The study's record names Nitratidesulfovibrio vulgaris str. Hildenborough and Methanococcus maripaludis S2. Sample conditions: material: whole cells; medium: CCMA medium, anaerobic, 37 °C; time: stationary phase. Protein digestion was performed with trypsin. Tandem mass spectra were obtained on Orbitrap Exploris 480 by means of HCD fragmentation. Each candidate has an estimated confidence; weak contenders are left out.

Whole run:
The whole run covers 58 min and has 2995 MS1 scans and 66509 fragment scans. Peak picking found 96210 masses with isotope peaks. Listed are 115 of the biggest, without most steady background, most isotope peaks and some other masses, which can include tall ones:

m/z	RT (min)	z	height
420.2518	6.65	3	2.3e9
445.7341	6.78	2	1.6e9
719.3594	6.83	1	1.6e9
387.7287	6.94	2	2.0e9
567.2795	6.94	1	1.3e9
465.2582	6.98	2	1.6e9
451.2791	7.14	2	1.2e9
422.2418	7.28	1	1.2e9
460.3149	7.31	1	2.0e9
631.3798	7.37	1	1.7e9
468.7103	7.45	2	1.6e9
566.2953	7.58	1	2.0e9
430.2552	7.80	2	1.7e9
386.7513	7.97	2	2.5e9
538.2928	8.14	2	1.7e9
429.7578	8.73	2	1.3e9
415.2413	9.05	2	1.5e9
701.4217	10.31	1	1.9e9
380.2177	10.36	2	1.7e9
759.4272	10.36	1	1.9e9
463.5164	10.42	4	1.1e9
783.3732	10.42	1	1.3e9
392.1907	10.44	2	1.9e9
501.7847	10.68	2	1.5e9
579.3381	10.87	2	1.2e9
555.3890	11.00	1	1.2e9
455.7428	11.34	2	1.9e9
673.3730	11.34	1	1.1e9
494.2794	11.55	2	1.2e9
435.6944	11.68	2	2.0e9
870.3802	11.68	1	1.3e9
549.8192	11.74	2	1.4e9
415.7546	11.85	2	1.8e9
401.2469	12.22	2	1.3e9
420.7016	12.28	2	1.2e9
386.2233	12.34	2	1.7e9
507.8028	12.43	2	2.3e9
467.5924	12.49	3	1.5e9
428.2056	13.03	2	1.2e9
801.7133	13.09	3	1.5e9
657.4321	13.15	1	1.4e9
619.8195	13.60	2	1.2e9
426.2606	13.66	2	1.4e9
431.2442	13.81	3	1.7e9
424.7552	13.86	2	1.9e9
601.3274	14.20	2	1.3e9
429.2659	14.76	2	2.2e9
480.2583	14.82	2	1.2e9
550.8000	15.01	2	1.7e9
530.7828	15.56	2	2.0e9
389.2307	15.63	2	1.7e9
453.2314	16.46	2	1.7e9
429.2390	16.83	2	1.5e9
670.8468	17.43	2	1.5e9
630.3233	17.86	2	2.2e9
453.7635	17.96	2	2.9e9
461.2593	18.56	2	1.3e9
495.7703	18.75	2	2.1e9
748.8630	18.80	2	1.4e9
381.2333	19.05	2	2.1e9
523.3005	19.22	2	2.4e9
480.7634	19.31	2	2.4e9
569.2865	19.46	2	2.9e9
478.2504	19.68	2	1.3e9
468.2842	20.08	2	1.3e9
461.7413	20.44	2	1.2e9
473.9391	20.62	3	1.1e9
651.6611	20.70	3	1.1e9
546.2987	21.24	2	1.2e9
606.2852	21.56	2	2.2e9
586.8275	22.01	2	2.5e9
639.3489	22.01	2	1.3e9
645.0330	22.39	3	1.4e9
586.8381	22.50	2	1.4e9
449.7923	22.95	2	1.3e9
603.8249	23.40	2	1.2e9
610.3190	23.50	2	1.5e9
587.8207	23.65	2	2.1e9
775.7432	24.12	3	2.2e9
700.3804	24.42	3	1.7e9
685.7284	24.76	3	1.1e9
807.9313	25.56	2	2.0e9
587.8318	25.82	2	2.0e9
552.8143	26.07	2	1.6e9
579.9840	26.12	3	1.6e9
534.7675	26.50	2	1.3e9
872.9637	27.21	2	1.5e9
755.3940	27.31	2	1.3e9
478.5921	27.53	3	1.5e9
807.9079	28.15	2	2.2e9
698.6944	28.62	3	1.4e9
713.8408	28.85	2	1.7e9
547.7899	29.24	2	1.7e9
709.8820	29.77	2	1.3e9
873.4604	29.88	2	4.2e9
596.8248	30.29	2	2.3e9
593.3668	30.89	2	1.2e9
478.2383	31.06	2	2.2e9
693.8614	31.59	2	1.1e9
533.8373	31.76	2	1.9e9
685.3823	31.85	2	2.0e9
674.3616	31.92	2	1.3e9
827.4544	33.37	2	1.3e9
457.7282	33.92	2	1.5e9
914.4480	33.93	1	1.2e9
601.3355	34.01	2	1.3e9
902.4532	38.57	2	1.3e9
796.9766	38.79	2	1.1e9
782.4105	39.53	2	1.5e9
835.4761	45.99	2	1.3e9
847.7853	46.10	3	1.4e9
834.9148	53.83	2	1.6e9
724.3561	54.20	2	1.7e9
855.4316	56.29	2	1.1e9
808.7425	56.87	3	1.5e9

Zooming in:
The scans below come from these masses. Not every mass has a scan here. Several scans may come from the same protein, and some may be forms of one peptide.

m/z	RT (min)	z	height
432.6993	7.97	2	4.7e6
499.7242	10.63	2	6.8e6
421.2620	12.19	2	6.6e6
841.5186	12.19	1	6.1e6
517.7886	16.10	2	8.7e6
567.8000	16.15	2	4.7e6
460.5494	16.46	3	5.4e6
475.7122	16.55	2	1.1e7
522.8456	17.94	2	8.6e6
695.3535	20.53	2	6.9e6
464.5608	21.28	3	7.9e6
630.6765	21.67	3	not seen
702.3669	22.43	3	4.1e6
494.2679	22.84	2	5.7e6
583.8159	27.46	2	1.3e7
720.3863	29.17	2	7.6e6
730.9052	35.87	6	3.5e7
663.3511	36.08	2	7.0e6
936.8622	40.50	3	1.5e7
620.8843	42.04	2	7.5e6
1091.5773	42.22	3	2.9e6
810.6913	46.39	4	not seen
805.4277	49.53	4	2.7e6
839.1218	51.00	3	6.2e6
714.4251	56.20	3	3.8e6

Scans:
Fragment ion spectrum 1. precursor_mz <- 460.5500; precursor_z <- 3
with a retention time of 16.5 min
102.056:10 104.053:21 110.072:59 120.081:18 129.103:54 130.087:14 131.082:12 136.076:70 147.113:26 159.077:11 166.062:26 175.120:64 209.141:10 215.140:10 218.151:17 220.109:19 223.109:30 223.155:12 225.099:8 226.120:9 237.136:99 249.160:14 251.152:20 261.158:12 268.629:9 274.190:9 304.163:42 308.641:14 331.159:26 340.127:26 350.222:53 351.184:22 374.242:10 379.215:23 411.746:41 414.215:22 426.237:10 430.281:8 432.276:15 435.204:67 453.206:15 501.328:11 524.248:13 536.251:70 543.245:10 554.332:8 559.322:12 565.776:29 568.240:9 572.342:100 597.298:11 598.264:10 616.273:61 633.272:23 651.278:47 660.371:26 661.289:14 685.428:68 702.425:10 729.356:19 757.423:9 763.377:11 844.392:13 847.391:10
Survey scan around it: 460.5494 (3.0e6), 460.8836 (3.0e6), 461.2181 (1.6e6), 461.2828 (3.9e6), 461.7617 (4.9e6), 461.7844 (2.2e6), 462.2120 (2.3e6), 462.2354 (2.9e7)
First choice: YLHSDIDTMER
Assignment confidence: 99%
Assignments: y4 536.25, immonium Y 136.08, y3 435.20, y1 175.12, b5 616.27, immonium H 110.07, y5 651.28, y2 304.16, internal HSD 340.13, y5-H2O 633.27, b3 414.22, immonium M 104.05, b6 729.36, b5^2+ 308.64, a2 249.16, b7 844.39, b5-H2O 598.26, y9-H2O^2+ 543.25, immonium E 102.06, y4^2+ 268.63
Looks chimeric with: VHIPTLNK, charge 2, m/z 461.28; its peaks: y1 147.11, b2 237.14, y2 261.16, b3 350.22, y3 374.24, y5 572.34, y6 685.43

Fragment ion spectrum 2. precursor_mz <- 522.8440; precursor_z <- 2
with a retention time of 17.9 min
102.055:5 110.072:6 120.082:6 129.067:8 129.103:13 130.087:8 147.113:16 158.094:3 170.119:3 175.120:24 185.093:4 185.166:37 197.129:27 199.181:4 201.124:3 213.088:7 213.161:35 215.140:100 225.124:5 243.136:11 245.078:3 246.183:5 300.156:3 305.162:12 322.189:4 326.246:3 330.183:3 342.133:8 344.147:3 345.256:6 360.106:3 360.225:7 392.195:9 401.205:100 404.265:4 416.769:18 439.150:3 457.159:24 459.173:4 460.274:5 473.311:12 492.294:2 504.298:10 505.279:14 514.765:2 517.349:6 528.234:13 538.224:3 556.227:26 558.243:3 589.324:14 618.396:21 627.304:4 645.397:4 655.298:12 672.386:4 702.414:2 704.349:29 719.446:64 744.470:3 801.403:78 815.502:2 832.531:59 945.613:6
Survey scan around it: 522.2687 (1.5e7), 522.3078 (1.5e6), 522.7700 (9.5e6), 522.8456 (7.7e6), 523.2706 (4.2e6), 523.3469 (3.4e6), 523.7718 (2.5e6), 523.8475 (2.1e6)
First choice: VLITTLTKR
Assignment confidence: 99%
Assignments: y6 719.45, y7 832.53, a2 185.17, b2 213.16, y1 175.12, y5 618.40, y7^2+ 416.77, y8^2+ 473.31, y6^2+ 360.23, y8 945.61, y4 517.35, y3 404.27, b3 326.25, y1-NH3 158.09, y7-NH3 815.50, y6-NH3 702.41

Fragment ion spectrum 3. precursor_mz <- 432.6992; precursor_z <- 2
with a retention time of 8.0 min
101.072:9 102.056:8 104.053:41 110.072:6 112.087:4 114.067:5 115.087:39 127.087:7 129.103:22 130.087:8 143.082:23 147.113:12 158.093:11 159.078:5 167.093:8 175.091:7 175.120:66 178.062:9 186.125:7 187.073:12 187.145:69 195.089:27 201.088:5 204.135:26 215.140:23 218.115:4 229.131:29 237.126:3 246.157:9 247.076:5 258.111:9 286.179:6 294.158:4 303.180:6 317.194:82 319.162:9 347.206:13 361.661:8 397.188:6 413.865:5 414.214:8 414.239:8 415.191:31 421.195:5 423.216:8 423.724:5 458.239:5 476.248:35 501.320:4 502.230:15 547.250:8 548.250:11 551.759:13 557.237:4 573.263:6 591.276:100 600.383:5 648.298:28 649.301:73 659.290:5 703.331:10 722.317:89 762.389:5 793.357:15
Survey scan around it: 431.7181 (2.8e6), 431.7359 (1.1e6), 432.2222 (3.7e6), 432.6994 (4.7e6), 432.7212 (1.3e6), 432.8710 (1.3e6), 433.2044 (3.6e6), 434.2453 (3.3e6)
First choice: AAMDETAR
Assignment confidence: 99%
Assignments: y5 591.28, y6 722.32, y1 175.12, immonium M 104.05, a2 115.09, y4 476.25, y2-NH3 229.13, b2 143.08, y7 793.36, y3 347.21, y1-NH3 158.09, y2 246.16, immonium E 102.06, y6^2+ 361.66, y5-H2O 573.26, internal MD 247.08, y4-H2O 458.24, immonium R-NH3 112.09

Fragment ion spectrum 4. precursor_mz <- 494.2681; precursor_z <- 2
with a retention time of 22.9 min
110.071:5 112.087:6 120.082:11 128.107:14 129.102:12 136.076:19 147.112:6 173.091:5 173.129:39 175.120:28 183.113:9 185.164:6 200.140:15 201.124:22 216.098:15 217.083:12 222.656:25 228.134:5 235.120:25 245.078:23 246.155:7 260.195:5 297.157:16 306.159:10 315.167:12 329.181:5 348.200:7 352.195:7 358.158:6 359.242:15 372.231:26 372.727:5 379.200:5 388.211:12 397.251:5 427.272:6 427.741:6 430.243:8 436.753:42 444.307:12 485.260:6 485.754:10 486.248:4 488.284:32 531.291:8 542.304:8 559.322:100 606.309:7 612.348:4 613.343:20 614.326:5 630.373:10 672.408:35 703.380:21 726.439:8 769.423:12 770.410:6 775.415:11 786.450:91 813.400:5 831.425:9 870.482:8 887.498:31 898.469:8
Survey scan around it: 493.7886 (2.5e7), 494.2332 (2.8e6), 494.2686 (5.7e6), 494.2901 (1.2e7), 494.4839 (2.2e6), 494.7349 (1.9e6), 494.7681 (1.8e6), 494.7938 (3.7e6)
First choice: DELGERLR
Assignment confidence: 98%
Assignments: y7^2+ 436.75, y1 175.12, y6^2+ 372.23, b2 245.08, y5-NH3 613.34, a2 217.08, y3 444.31, y5 630.37, prec-NH3^2+ 485.75, y6-NH3 726.44, y7-H2O^2+ 427.74, prec-H2O^2+ 485.26, b3 358.16, immonium R-NH3 112.09, y3-NH3 427.27
Looks chimeric with: VTNLAELAR, charge 2, m/z 493.79; its peaks: b2 201.12, y2 246.16, b3 315.17, y3 359.24, y4 488.28, y5 559.32, y6 672.41, y7 786.45, y8 887.50

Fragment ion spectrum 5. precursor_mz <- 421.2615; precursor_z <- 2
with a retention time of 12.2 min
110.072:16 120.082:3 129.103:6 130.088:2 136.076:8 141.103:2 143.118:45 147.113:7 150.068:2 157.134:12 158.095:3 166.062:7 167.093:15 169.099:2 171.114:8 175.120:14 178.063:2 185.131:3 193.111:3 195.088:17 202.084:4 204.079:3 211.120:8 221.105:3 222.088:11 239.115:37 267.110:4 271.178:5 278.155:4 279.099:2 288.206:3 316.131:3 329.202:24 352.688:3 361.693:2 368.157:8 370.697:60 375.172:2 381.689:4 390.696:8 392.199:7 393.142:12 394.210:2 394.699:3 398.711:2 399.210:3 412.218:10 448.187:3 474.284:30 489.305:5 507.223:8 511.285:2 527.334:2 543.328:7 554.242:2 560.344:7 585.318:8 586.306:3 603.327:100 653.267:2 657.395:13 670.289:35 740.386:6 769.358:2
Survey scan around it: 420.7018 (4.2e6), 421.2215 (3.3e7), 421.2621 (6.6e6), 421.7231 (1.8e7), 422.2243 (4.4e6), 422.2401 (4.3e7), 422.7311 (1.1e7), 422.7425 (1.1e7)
First choice: AIPAATAVK
Assignment confidence: 90%
Assignments: y7^2+ 329.20, y7 657.40, a2 157.13, y6 560.34, y1 147.11, y1-H2O 129.10, y5 489.31, b2 185.13, y1-NH3 130.09
Looks chimeric with: AVYDNMK, charge 2, m/z 420.70; its peaks: b2 171.11, y2 278.16, y3 392.20, y4 507.22, y5 670.29, y6 769.36

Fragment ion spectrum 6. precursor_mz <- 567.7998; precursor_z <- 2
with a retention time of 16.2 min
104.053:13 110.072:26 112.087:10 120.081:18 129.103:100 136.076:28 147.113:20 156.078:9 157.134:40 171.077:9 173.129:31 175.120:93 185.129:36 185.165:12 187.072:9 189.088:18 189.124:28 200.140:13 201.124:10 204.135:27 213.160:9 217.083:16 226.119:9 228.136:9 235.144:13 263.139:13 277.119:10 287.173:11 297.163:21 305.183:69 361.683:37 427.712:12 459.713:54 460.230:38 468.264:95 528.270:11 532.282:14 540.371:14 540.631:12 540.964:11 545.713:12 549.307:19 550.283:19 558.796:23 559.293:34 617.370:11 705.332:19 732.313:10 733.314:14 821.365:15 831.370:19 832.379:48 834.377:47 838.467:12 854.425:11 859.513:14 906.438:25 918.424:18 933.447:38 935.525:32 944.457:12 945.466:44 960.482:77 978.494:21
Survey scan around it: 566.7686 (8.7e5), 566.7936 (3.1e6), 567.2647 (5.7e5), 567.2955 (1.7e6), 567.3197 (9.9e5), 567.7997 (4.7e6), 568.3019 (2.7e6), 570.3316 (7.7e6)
First choice: ALVEERFDR
Assignment confidence: 85%
Assignments: y1 175.12, b8 960.48, y6-NH3 834.38, a2 157.13, y7-NH3 933.45, y5^2+ 361.68, b2 185.13, prec-NH3^2+ 559.29, prec-H2O^2+ 558.80, y4^2+ 297.16, y5-NH3 705.33, immonium F 120.08, y8^2+ 532.28, immonium R-NH3 112.09

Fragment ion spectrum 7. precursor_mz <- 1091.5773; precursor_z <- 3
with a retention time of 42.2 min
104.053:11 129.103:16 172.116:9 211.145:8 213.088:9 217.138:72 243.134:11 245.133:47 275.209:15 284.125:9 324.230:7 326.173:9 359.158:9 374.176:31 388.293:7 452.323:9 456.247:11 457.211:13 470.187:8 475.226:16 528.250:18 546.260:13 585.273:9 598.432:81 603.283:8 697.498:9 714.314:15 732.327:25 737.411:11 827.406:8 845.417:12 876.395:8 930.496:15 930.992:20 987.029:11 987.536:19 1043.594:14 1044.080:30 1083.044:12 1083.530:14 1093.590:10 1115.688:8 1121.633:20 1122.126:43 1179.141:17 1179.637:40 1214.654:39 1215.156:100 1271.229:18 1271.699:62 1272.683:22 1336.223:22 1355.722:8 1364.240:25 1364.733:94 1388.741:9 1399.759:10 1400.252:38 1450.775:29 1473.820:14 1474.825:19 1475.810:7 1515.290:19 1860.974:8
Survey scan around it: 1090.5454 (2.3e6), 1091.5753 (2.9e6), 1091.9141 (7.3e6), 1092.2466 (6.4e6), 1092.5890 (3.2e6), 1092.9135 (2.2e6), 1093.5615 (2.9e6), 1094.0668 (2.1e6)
First choice: no reliable match

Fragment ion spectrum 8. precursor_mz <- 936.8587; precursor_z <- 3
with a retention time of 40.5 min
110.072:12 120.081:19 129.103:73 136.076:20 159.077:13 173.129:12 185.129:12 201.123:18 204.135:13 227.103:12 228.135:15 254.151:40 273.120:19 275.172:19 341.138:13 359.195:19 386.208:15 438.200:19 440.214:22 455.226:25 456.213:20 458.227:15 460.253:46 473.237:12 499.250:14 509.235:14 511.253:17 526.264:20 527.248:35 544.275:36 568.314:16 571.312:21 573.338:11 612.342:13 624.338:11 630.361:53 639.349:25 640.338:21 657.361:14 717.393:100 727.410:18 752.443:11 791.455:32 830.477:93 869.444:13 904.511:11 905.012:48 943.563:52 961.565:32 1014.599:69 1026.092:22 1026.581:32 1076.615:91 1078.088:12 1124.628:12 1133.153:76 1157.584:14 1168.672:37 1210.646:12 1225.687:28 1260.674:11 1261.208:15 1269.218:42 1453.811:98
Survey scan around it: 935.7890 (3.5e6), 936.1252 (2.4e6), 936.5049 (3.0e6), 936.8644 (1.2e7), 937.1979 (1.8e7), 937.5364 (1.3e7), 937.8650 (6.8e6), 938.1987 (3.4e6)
First choice: ASLSNALTELNLKPENVAIISGIGQAGK
Assignment confidence: 99%
Assignments: y8 717.39, y15 1453.81, y9 830.48, y21^2+ 1076.62, y22^2+ 1133.15, y1-H2O 129.10, y11 1014.60, y7 630.36, y10 943.56, y18^2+ 905.01, y5 460.25, y25^2+ 1269.22, b3-H2O 254.15, y23^2+ 1168.67, b6 544.28, b6-NH3 527.25, y19^2+ 961.57, y16^2+ 791.46, y24^2+ 1225.69, b5-H2O 455.23, b7-H2O 639.35, internal PENV 440.21, y20^2+ 1026.09, b7-NH3 640.34, b6-H2O 526.26, b5-NH3 456.21, internal SNA 273.12, b4 359.20, y3 275.17, internal SL 201.12, y15^2+ 727.41, internal PENVA 511.25, internal TELN 458.23, internal LN 228.14, y4-NH3 386.21, b7 657.36, b9-H2O 869.44, b2 159.08, y2 204.14, b5 473.24, y22-NH3^2+ 1124.63, b12-NH3 1210.65, internal PE 227.10, internal SL-CO 173.13, internal AL 185.13, y6 573.34, internal PENVAI 624.34

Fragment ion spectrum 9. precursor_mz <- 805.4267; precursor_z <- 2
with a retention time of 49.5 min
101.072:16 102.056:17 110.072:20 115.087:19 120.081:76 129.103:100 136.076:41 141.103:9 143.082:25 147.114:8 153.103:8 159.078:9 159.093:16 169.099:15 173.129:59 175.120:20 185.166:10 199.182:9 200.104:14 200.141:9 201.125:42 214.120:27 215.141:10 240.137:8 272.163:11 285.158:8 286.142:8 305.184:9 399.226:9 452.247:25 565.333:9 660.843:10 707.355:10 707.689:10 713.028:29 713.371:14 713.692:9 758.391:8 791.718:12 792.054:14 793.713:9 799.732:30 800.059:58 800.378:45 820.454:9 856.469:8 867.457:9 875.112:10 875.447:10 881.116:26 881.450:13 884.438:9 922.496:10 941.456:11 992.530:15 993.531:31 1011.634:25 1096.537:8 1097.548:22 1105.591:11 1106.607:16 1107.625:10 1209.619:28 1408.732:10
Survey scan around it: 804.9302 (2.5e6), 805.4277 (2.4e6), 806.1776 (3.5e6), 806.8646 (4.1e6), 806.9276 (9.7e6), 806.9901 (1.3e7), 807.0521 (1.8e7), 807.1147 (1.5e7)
First choice: none found

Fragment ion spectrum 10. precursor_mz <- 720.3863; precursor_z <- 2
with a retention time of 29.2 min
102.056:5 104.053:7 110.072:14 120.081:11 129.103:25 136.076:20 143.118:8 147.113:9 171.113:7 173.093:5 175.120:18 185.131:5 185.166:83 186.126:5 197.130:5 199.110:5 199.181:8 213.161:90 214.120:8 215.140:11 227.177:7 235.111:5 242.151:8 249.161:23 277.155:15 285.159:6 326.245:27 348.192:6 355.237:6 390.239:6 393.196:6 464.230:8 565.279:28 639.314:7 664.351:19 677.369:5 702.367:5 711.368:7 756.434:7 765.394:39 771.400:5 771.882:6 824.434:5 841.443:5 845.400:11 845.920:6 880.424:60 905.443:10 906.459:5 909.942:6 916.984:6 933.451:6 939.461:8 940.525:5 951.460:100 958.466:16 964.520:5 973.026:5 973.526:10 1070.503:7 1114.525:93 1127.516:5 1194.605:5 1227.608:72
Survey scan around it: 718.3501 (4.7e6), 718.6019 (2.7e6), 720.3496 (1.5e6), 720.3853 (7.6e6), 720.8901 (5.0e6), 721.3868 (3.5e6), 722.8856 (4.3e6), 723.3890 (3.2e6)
First choice: VILYADTVTASMR
Assignment confidence: 99%
Assignments: y9 951.46, y10 1114.53, b2 213.16, a2 185.17, y11 1227.61, y8 880.42, y7 765.39, y5 565.28, b3 326.25, internal LY-CO 249.16, immonium Y 136.08, y6 664.35, y1 175.12, internal LY 277.16, internal IL-CO 199.18, y4 464.23, internal IL 227.18, immonium M 104.05, internal LYA 348.19, y9-H2O 933.45, y3 393.20, internal YA 235.11, internal TA 173.09
Looks chimeric with: AAVILISDGEANVGM(+15.99)DPVTAAK, charge 3, m/z 720.04; its peaks: y1 147.11, b3 242.15, b4 355.24, y4 390.24, y9 905.44

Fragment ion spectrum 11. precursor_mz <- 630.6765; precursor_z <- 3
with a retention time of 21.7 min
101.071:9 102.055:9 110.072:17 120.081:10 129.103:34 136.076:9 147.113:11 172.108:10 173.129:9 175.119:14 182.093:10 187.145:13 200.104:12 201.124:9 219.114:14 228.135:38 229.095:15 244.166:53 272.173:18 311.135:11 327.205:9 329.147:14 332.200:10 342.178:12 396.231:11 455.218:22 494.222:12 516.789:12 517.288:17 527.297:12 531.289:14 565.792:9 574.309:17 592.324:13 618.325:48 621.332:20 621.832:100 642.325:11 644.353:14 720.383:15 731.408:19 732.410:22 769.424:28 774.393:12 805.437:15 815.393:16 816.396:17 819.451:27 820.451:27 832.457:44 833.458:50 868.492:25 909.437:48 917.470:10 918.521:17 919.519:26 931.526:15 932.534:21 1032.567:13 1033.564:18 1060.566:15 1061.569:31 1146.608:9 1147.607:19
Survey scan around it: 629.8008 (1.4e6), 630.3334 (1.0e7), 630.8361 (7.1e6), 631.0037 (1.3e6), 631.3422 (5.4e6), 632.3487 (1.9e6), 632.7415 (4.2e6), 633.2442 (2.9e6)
First choice: VRGDVLEVIPAYHHER
Assignment confidence: 75%
Assignments: y7 909.44, b7 769.42, b8 868.49, y7^2+ 455.22, immonium H 110.07, y1 175.12, b5 527.30, b2-NH3^2+ 120.08, immonium Y 136.08, immonium E 102.06

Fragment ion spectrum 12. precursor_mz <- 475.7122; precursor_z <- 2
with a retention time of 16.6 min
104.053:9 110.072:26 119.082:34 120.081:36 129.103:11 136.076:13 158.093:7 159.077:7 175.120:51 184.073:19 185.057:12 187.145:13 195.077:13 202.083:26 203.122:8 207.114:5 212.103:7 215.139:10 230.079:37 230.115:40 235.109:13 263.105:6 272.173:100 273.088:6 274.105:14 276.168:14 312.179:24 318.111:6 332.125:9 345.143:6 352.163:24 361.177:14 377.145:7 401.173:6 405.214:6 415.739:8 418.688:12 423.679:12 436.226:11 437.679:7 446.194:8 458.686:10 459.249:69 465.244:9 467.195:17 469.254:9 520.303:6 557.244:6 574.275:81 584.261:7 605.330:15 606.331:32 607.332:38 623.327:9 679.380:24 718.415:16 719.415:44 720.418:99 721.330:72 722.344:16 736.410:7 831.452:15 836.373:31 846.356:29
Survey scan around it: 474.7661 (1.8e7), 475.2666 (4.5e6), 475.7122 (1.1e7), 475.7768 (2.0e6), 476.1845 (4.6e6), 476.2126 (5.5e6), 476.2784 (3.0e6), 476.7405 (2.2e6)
First choice: NDFDFHR
Assignment confidence: 99%
Assignments: y4 574.28, y3 459.25, y1 175.12, b2 230.08, immonium F 120.08, y6 836.37, immonium H 110.07, a2 202.08, y2 312.18, prec-NH3^2+ 467.20, y5^2+ 361.18, y6^2+ 418.69, b3 377.15, y1-NH3 158.09, y4-NH3 557.24

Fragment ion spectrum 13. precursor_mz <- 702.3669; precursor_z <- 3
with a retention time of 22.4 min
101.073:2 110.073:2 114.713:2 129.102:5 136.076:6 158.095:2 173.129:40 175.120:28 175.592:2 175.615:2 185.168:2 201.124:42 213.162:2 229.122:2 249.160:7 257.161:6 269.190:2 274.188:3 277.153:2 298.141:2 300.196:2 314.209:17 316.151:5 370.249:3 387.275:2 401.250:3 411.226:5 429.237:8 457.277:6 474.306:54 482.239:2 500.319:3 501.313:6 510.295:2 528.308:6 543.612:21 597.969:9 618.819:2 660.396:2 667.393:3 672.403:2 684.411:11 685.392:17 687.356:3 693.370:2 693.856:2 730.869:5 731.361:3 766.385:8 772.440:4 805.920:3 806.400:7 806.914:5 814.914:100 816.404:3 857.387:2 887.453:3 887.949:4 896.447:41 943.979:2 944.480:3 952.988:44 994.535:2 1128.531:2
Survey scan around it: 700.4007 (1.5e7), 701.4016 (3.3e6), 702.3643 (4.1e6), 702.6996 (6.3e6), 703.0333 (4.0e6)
First choice: TVIYPASHYVSDRDNLVR
Assignment confidence: 99%
Assignments: y14^2+ 814.91, y16^2+ 952.99, b2 201.12, y15^2+ 896.45, a2 173.13, y1 175.12, b3 314.21, y15^3+ 597.97, y13^2+ 766.39, y14-NH3^2+ 806.40, internal IY-CO 249.16, y4 501.31, immonium Y 136.08, y2-NH3 257.16, y12^2+ 730.87, y6 772.44, y11^2+ 687.36, y14-H2O^2+ 805.92, y16-NH3^2+ 944.48, y2 274.19, y3-NH3 370.25, internal IY 277.15, internal VI 213.16, y3 387.28, internal VI-CO 185.17, y10^2+ 618.82, y16-H2O^2+ 943.98, y1-NH3 158.10, immonium H 110.07

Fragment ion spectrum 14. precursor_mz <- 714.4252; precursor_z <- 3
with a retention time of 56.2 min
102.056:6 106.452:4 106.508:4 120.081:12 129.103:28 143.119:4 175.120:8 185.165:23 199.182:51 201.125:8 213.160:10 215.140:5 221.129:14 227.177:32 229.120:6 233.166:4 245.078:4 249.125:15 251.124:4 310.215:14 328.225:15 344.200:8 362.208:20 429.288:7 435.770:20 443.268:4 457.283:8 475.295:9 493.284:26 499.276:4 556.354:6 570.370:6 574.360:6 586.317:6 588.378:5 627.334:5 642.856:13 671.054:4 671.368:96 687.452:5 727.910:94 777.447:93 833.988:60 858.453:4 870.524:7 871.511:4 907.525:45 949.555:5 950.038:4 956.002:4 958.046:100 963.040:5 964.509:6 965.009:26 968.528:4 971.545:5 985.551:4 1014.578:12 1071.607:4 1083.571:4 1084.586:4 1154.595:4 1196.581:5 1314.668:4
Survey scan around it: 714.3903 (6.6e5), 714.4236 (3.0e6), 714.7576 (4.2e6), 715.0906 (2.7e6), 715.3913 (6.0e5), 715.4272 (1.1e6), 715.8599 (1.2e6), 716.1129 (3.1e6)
First choice: LLTFLVLGLADDLLQANRR
Assignment confidence: 99%
Assignments: y17^2+ 958.05, y12^2+ 671.37, y13^2+ 727.91, y14^2+ 777.45, y15^2+ 833.99, a2 199.18, y16^2+ 907.53, b2 227.18, y8^2+ 493.28, internal LV-CO 185.17, y7^2+ 435.77, internal LTF 362.21, internal TF 249.13, b3 328.23, b3-H2O 310.22, internal TF-CO 221.13, y11^2+ 642.86, immonium F 120.08, internal LV 213.16, b4 475.30, y1 175.12, b4-H2O 457.28, internal LTF-H2O 344.20, internal DL-CO 201.13, y7 870.52, y10^2+ 586.32, internal DL 229.12, b5-H2O 570.37, internal LT 215.14, y5-NH3 627.33, b5 588.38, b6 687.45, y8 985.55, y4-NH3 499.28, y8-NH3 968.53, y10-NH3 1154.60, y9-NH3 1083.57

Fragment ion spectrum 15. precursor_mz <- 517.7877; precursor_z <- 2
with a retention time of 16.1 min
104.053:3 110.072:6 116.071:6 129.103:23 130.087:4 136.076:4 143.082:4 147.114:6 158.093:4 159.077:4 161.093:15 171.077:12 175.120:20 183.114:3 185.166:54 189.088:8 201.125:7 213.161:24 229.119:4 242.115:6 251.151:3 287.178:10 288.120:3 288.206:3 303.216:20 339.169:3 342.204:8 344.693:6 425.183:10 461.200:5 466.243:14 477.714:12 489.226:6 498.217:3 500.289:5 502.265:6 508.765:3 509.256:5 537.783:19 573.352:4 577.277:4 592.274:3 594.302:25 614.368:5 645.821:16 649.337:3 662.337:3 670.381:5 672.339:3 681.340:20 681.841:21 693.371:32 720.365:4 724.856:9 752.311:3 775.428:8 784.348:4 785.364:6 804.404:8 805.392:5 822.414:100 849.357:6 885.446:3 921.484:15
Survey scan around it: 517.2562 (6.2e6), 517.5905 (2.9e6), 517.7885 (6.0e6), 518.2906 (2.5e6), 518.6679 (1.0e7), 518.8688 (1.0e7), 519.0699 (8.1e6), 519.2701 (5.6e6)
First choice: LVEVQYQR
Assignment confidence: 99%
Assignments: y6 822.41, a2 185.17, y5 693.37, y4 594.30, b2 213.16, y1 175.12, y7 921.48, y3 466.24, b3 342.20, y6-H2O 804.40, internal VE-CO 201.13, y6-NH3 805.39, internal VE 229.12, y4-NH3 577.28, immonium Y 136.08, y1-NH3 158.09

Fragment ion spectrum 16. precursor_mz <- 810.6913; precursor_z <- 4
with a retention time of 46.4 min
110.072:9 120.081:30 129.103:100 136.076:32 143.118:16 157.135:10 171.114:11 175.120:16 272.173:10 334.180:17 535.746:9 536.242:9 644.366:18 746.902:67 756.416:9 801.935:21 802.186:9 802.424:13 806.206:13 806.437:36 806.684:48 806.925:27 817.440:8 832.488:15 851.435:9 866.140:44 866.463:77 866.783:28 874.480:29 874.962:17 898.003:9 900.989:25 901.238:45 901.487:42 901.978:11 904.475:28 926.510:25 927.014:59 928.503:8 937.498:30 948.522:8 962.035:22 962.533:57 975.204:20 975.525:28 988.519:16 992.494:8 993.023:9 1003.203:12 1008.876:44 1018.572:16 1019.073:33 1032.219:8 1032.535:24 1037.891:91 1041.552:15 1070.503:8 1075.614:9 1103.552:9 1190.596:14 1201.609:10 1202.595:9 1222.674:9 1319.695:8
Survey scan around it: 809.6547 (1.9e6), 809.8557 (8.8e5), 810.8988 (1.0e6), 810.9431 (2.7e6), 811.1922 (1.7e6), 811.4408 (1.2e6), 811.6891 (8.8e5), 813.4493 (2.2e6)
First choice: KSTLVDFGFRLPSALDNRPLEFAEFLTR
Assignment confidence: 90%
Assignments: y27^3+ 1037.89, y12^2+ 746.90, prec-NH3^4+ 13C 806.68, y26^3+ 1008.88, y22^3+ 866.14, prec-NH3^4+ 806.44, y24^3+ 937.50, immonium F 120.08, b16^2+ 874.48, y23^3+ 904.48, y25^3+ 975.20, b6 644.37, y17^2+ 988.52, y1 175.12

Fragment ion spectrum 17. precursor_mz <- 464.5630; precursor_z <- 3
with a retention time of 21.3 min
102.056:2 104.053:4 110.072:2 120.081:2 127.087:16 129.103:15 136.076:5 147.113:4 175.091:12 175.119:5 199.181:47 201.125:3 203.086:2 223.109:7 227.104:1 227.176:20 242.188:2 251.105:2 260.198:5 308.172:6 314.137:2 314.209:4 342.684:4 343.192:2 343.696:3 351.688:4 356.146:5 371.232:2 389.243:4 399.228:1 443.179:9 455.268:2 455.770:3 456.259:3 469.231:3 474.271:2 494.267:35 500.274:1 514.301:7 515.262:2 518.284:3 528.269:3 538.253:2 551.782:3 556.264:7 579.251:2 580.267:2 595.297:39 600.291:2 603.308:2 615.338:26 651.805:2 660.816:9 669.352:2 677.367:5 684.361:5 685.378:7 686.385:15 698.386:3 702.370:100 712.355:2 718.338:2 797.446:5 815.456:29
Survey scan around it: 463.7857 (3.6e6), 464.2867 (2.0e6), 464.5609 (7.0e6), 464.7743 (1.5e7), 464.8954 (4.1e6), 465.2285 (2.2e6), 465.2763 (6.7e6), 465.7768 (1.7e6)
First choice: AMSDIRDELGER
Assignment confidence: 99%
Assignments: y10^2+ 595.30, y8^2+ 494.27, a2 175.09, y11^2+ 660.82, y1 175.12, immonium M 104.05, y4-H2O 456.26, y9^2+ 551.78, y11-H2O^2+ 651.81, y4 474.27, immonium E 102.06, y6 718.34, b2 203.09, y5 603.31
Looks chimeric with: ILSPEELK, charge 2, m/z 464.77; its peaks: y1 147.11, b2 227.18, y2 260.20, b3 314.21, y3 389.24, y4 518.28, y5 615.34, b6 669.35, y6 702.37, y7 815.46

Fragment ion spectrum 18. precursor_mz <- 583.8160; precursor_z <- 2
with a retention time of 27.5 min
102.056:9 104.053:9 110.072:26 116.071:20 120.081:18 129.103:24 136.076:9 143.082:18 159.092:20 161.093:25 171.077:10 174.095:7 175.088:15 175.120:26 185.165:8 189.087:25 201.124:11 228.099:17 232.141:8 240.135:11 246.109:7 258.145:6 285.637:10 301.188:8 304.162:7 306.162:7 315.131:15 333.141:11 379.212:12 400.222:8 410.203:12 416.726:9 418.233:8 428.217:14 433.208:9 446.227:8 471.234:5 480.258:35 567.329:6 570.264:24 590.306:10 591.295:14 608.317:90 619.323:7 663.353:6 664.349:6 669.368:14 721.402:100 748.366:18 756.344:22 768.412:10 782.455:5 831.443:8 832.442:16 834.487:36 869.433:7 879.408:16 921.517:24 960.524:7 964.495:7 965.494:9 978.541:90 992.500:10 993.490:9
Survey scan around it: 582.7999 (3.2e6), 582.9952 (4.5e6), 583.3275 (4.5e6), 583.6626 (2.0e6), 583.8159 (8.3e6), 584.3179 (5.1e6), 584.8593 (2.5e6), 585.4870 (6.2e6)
First choice: STGSLIQTFGR
Assignment confidence: 99%
Assignments: y6 721.40, y5 608.32, y9 978.54, y7 834.49, y4 480.26, y1 175.12, b2 189.09, a2 161.09, y8 921.52, immonium F 120.08, b3-H2O 228.10, b4-H2O 315.13, b5-H2O 428.22, y5-NH3 591.30, y3 379.21, internal GSL-H2O 240.14, internal SL 201.12, b4 333.14, b2-H2O 171.08, y5-H2O 590.31, b10 992.50, a5 418.23, b5 446.23, y2 232.14, y9-H2O 960.52, b3 246.11, internal GSL 258.15

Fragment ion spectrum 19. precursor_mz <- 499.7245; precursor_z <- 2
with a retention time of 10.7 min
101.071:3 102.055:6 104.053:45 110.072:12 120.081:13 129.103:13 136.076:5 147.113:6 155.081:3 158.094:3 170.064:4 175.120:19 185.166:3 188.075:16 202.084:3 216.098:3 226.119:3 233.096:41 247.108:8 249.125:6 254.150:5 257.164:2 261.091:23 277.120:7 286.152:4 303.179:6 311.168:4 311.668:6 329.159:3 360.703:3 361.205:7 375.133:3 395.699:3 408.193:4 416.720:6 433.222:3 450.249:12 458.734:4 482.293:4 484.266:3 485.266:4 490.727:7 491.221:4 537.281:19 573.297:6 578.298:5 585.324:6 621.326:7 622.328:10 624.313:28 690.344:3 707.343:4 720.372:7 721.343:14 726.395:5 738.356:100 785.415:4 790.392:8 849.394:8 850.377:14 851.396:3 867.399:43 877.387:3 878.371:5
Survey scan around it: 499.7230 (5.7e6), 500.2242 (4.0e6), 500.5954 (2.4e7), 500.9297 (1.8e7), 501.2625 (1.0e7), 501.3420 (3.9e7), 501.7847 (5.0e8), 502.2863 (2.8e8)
First choice: MENSSFQR
Assignment confidence: 99%
Assignments: y6 738.36, immonium M 104.05, y7 867.40, a2 233.10, y5 624.31, b2 261.09, y4 537.28, y1 175.12, y7-NH3 850.38, immonium F 120.08, y3 450.25, y7-H2O 849.39, y2 303.18, immonium E 102.06, y2-NH3 286.15, immonium Q 101.07, b3 375.13, y1-NH3 158.09, internal NS 202.08, y3-NH3 433.22

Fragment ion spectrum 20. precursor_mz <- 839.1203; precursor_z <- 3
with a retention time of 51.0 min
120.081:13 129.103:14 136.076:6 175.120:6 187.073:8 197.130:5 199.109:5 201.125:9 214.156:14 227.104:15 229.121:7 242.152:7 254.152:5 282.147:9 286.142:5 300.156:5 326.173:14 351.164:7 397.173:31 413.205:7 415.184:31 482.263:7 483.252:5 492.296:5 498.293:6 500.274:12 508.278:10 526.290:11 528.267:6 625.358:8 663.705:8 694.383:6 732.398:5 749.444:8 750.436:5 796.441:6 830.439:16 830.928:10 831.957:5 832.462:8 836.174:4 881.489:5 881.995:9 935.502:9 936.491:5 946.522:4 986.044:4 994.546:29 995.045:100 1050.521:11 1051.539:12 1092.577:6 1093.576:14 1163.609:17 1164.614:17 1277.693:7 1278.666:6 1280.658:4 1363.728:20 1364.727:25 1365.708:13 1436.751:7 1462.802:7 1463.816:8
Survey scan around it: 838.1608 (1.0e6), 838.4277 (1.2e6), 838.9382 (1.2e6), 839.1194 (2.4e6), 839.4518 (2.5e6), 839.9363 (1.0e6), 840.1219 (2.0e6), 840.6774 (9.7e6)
First choice: EGLDIPEVSLVSILDADKEGFLR
Assignment confidence: 99%
Assignments: b4-H2O 397.17, b4 415.18, y18^2+ 994.55, y12 13C 1364.73, y12 1363.73, y10 13C 1164.61, y10 1163.61, internal DIP 326.17, immonium F 120.08, a5 500.27, internal PEVSL 526.29, y9 1050.52, y8 935.50, b3-H2O 282.15, y16^2+ 13C 882.00, b2 187.07, y15^2+ 13C 832.46, y6 749.44, y13 13C 1463.82, internal PEVSLV 625.36, y13 1462.80, internal PEVS 413.21, b5 528.27, y1 175.12, y16^2+ 881.49, internal GLD 286.14, b3 300.16, y6-NH3 732.40, y4 492.30, y15^2+ 831.96, y18-NH3^2+ 986.04

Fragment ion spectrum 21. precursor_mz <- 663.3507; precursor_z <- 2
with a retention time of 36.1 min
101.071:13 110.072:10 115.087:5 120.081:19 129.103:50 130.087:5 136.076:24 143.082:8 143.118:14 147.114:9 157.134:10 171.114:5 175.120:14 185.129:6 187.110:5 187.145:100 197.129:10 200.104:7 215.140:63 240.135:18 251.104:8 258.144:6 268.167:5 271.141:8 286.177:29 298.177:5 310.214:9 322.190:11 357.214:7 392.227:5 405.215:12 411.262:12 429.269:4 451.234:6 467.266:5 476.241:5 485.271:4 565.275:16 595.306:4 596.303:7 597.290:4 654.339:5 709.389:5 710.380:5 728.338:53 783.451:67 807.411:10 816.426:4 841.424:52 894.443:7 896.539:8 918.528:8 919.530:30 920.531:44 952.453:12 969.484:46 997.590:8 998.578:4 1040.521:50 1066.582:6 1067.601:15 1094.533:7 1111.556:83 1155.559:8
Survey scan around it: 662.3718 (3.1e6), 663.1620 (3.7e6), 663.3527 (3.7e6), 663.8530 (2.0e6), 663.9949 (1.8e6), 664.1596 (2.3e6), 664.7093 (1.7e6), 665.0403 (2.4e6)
First choice: TLAAQLYNEFR
Assignment confidence: 99%
Assignments: a2 187.15, y9 1111.56, b2 215.14, y5 728.34, y6 841.42, y8 1040.52, y7 969.48, b3 286.18, immonium Y 136.08, immonium F 120.08, y4 565.28, y1 175.12, immonium Q 101.07, y7-NH3 952.45, internal QLY 405.22, y2 322.19, b2-H2O 197.13, internal LA-CO 157.13, internal AAQ 271.14, internal AA 143.08, b4 357.21, internal AQ 200.10, y9-NH3 1094.53, internal LA 185.13, y3 451.23, internal AA-CO 115.09, b3-H2O 268.17, y7-H2O^2+ 476.24, b5-H2O 467.27, prec-H2O^2+ 654.34, b5 485.27

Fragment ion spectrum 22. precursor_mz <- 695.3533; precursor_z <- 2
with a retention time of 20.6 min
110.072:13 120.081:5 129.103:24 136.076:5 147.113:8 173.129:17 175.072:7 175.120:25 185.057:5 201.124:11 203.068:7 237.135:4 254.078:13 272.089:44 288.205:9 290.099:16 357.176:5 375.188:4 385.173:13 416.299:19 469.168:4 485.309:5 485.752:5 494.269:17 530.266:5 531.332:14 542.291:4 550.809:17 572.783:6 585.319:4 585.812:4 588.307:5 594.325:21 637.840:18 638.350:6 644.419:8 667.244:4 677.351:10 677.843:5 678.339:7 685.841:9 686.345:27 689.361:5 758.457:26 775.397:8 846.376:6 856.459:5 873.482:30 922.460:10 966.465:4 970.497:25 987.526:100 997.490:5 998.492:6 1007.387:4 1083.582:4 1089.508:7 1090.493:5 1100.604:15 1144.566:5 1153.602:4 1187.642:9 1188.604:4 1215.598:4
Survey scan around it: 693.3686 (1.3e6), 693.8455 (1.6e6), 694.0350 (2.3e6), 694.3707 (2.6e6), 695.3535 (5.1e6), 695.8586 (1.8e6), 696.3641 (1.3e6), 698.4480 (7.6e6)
First choice: DSSINDNIDKLR
Assignment confidence: 99%
Assignments: y8 987.53, b3-H2O 272.09, y7 873.48, prec-H2O^2+ 686.35, y6 758.46, y8-NH3 970.50, y1 175.12, y10^2+ 594.33, y3 416.30, y11^2+ 637.84, y8^2+ 494.27, y9^2+ 550.81, internal SI-CO 173.13, b3 290.10, y9 1100.60, y4 531.33, b4-H2O 385.17, internal SI 201.12, y2 288.21, y10 1187.64, y5 644.42, a2 175.07, b2 203.07, b2-H2O 185.06, y7-NH3 856.46, y8-NH3^2+ 485.75, y10-H2O^2+ 585.32, y9-NH3 1083.58, y9-NH3^2+ 542.29, y10-NH3^2+ 585.81, b11 1215.60

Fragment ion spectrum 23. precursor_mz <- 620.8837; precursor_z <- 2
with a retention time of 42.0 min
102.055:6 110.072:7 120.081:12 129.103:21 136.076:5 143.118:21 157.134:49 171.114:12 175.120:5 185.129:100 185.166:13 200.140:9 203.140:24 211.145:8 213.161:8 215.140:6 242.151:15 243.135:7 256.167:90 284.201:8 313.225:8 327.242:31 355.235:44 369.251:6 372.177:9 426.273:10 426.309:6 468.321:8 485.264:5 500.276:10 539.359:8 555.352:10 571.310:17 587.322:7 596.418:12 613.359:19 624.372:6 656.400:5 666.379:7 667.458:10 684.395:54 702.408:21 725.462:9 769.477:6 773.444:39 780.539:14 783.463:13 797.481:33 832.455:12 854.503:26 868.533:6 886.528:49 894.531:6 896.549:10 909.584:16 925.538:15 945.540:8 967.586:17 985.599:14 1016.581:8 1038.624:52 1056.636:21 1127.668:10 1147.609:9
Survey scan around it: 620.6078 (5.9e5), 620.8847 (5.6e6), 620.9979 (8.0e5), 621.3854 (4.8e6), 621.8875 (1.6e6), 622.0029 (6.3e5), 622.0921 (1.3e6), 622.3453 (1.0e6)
First choice: IAAVLAKIEELA
Assignment confidence: 99%
Assignments: b2 185.13, b3 256.17, y6-H2O 684.40, b10 1038.62, a2 157.13, y8 886.53, b4 355.24, y7 773.44, a4 327.24, y2 203.14, y6 702.41, internal AV-CO 143.12, y10 1056.64, y9-H2O 967.59, b9 909.58, internal AAV 242.15, b8 780.54, y9 985.60, internal AV 171.11, y11 1127.67, b7 667.46, internal IEE 372.18, internal AK 200.14, b5 468.32, b6 539.36, internal AVL 284.20, internal LAK 313.23, internal IE 243.14, internal IE-CO 215.14, immonium E 102.06, internal LAKI 426.31, internal IEEL 485.26
Looks chimeric with: IVTDADVMAIAEDITKR, charge 3, m/z 621.00; its peaks: y1 175.12, b2 213.16, b5 500.28, y7 832.46, y8 945.54, y9 1016.58

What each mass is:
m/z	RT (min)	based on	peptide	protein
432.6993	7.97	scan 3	AAMDETAR	uvrB
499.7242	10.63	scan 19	MENSSFQR	Oxidoreductase family member subunit beta (Q6M0G6)
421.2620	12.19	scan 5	AIPAATAVK	Oxidoreductase family member subunit beta (Q6M0G6)
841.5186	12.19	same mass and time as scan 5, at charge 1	AIPAATAVK	Oxidoreductase family member subunit beta (Q6M0G6)
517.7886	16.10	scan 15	LVEVQYQR	uvrB
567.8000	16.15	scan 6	ALVEERFDR	Cell division protein ZapA (Q728D3)
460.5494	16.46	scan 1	YLHSDIDTMER	uvrB
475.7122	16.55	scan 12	NDFDFHR	uvrB
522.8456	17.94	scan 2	VLITTLTKR	uvrB
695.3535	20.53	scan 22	DSSINDNIDKLR	uvrB
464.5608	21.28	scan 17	AMSDIRDELGER	uvrB
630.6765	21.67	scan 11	VRGDVLEVIPAYHHER (uncertain)	uvrB, if the peptide is right
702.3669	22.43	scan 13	TVIYPASHYVSDRDNLVR	uvrB
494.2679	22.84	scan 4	DELGERLR	uvrB
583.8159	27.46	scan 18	STGSLIQTFGR	uvrB
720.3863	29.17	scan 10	VILYADTVTASMR	uvrB
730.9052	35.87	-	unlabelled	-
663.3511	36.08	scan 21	TLAAQLYNEFR	uvrB
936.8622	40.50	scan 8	ASLSNALTELNLKPENVAIISGIGQAGK	Oxidoreductase family member subunit beta (Q6M0G6)
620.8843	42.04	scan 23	IAAVLAKIEELA	Cell division protein ZapA (Q728D3)
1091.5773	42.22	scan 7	unlabelled	-
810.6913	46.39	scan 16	KSTLVDFGFRLPSALDNRPLEFAEFLTR	uvrB
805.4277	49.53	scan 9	unlabelled	-
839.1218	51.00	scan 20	EGLDIPEVSLVSILDADKEGFLR	uvrB
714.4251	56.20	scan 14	LLTFLVLGLADDLLQANRR	Cell division protein ZapA (Q728D3)

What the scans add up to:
- Scans 1, 2, 3, 4, 10, 12, 13, 15, 16, 17, 18, 20, 21 and 22: 14 peptides of UvrABC system protein B (uvrB, Q72BN0, Nitratidesulfovibrio vulgaris). These scans cover residues 69-79, 113-124, 177-191, 242-273, 359-386, 450-458, 476-486, 509-542 and 551-571 of its 677 residues. Scan 11 may belong here too.
- Scans 5, 8 and 19: 3 peptides of Oxidoreductase family member subunit beta (MMP0305, Q6M0G6, Methanococcus maripaludis). These scans cover residues 1-8, 27-54 and 71-79 of its 286 residues.
- Scans 6, 14 and 23: 3 peptides of Cell division protein ZapA (DVU_2670, Q728D3, Nitratidesulfovibrio vulgaris). These scans cover residues 29-37, 50-68 and 76-87 of its 87 residues.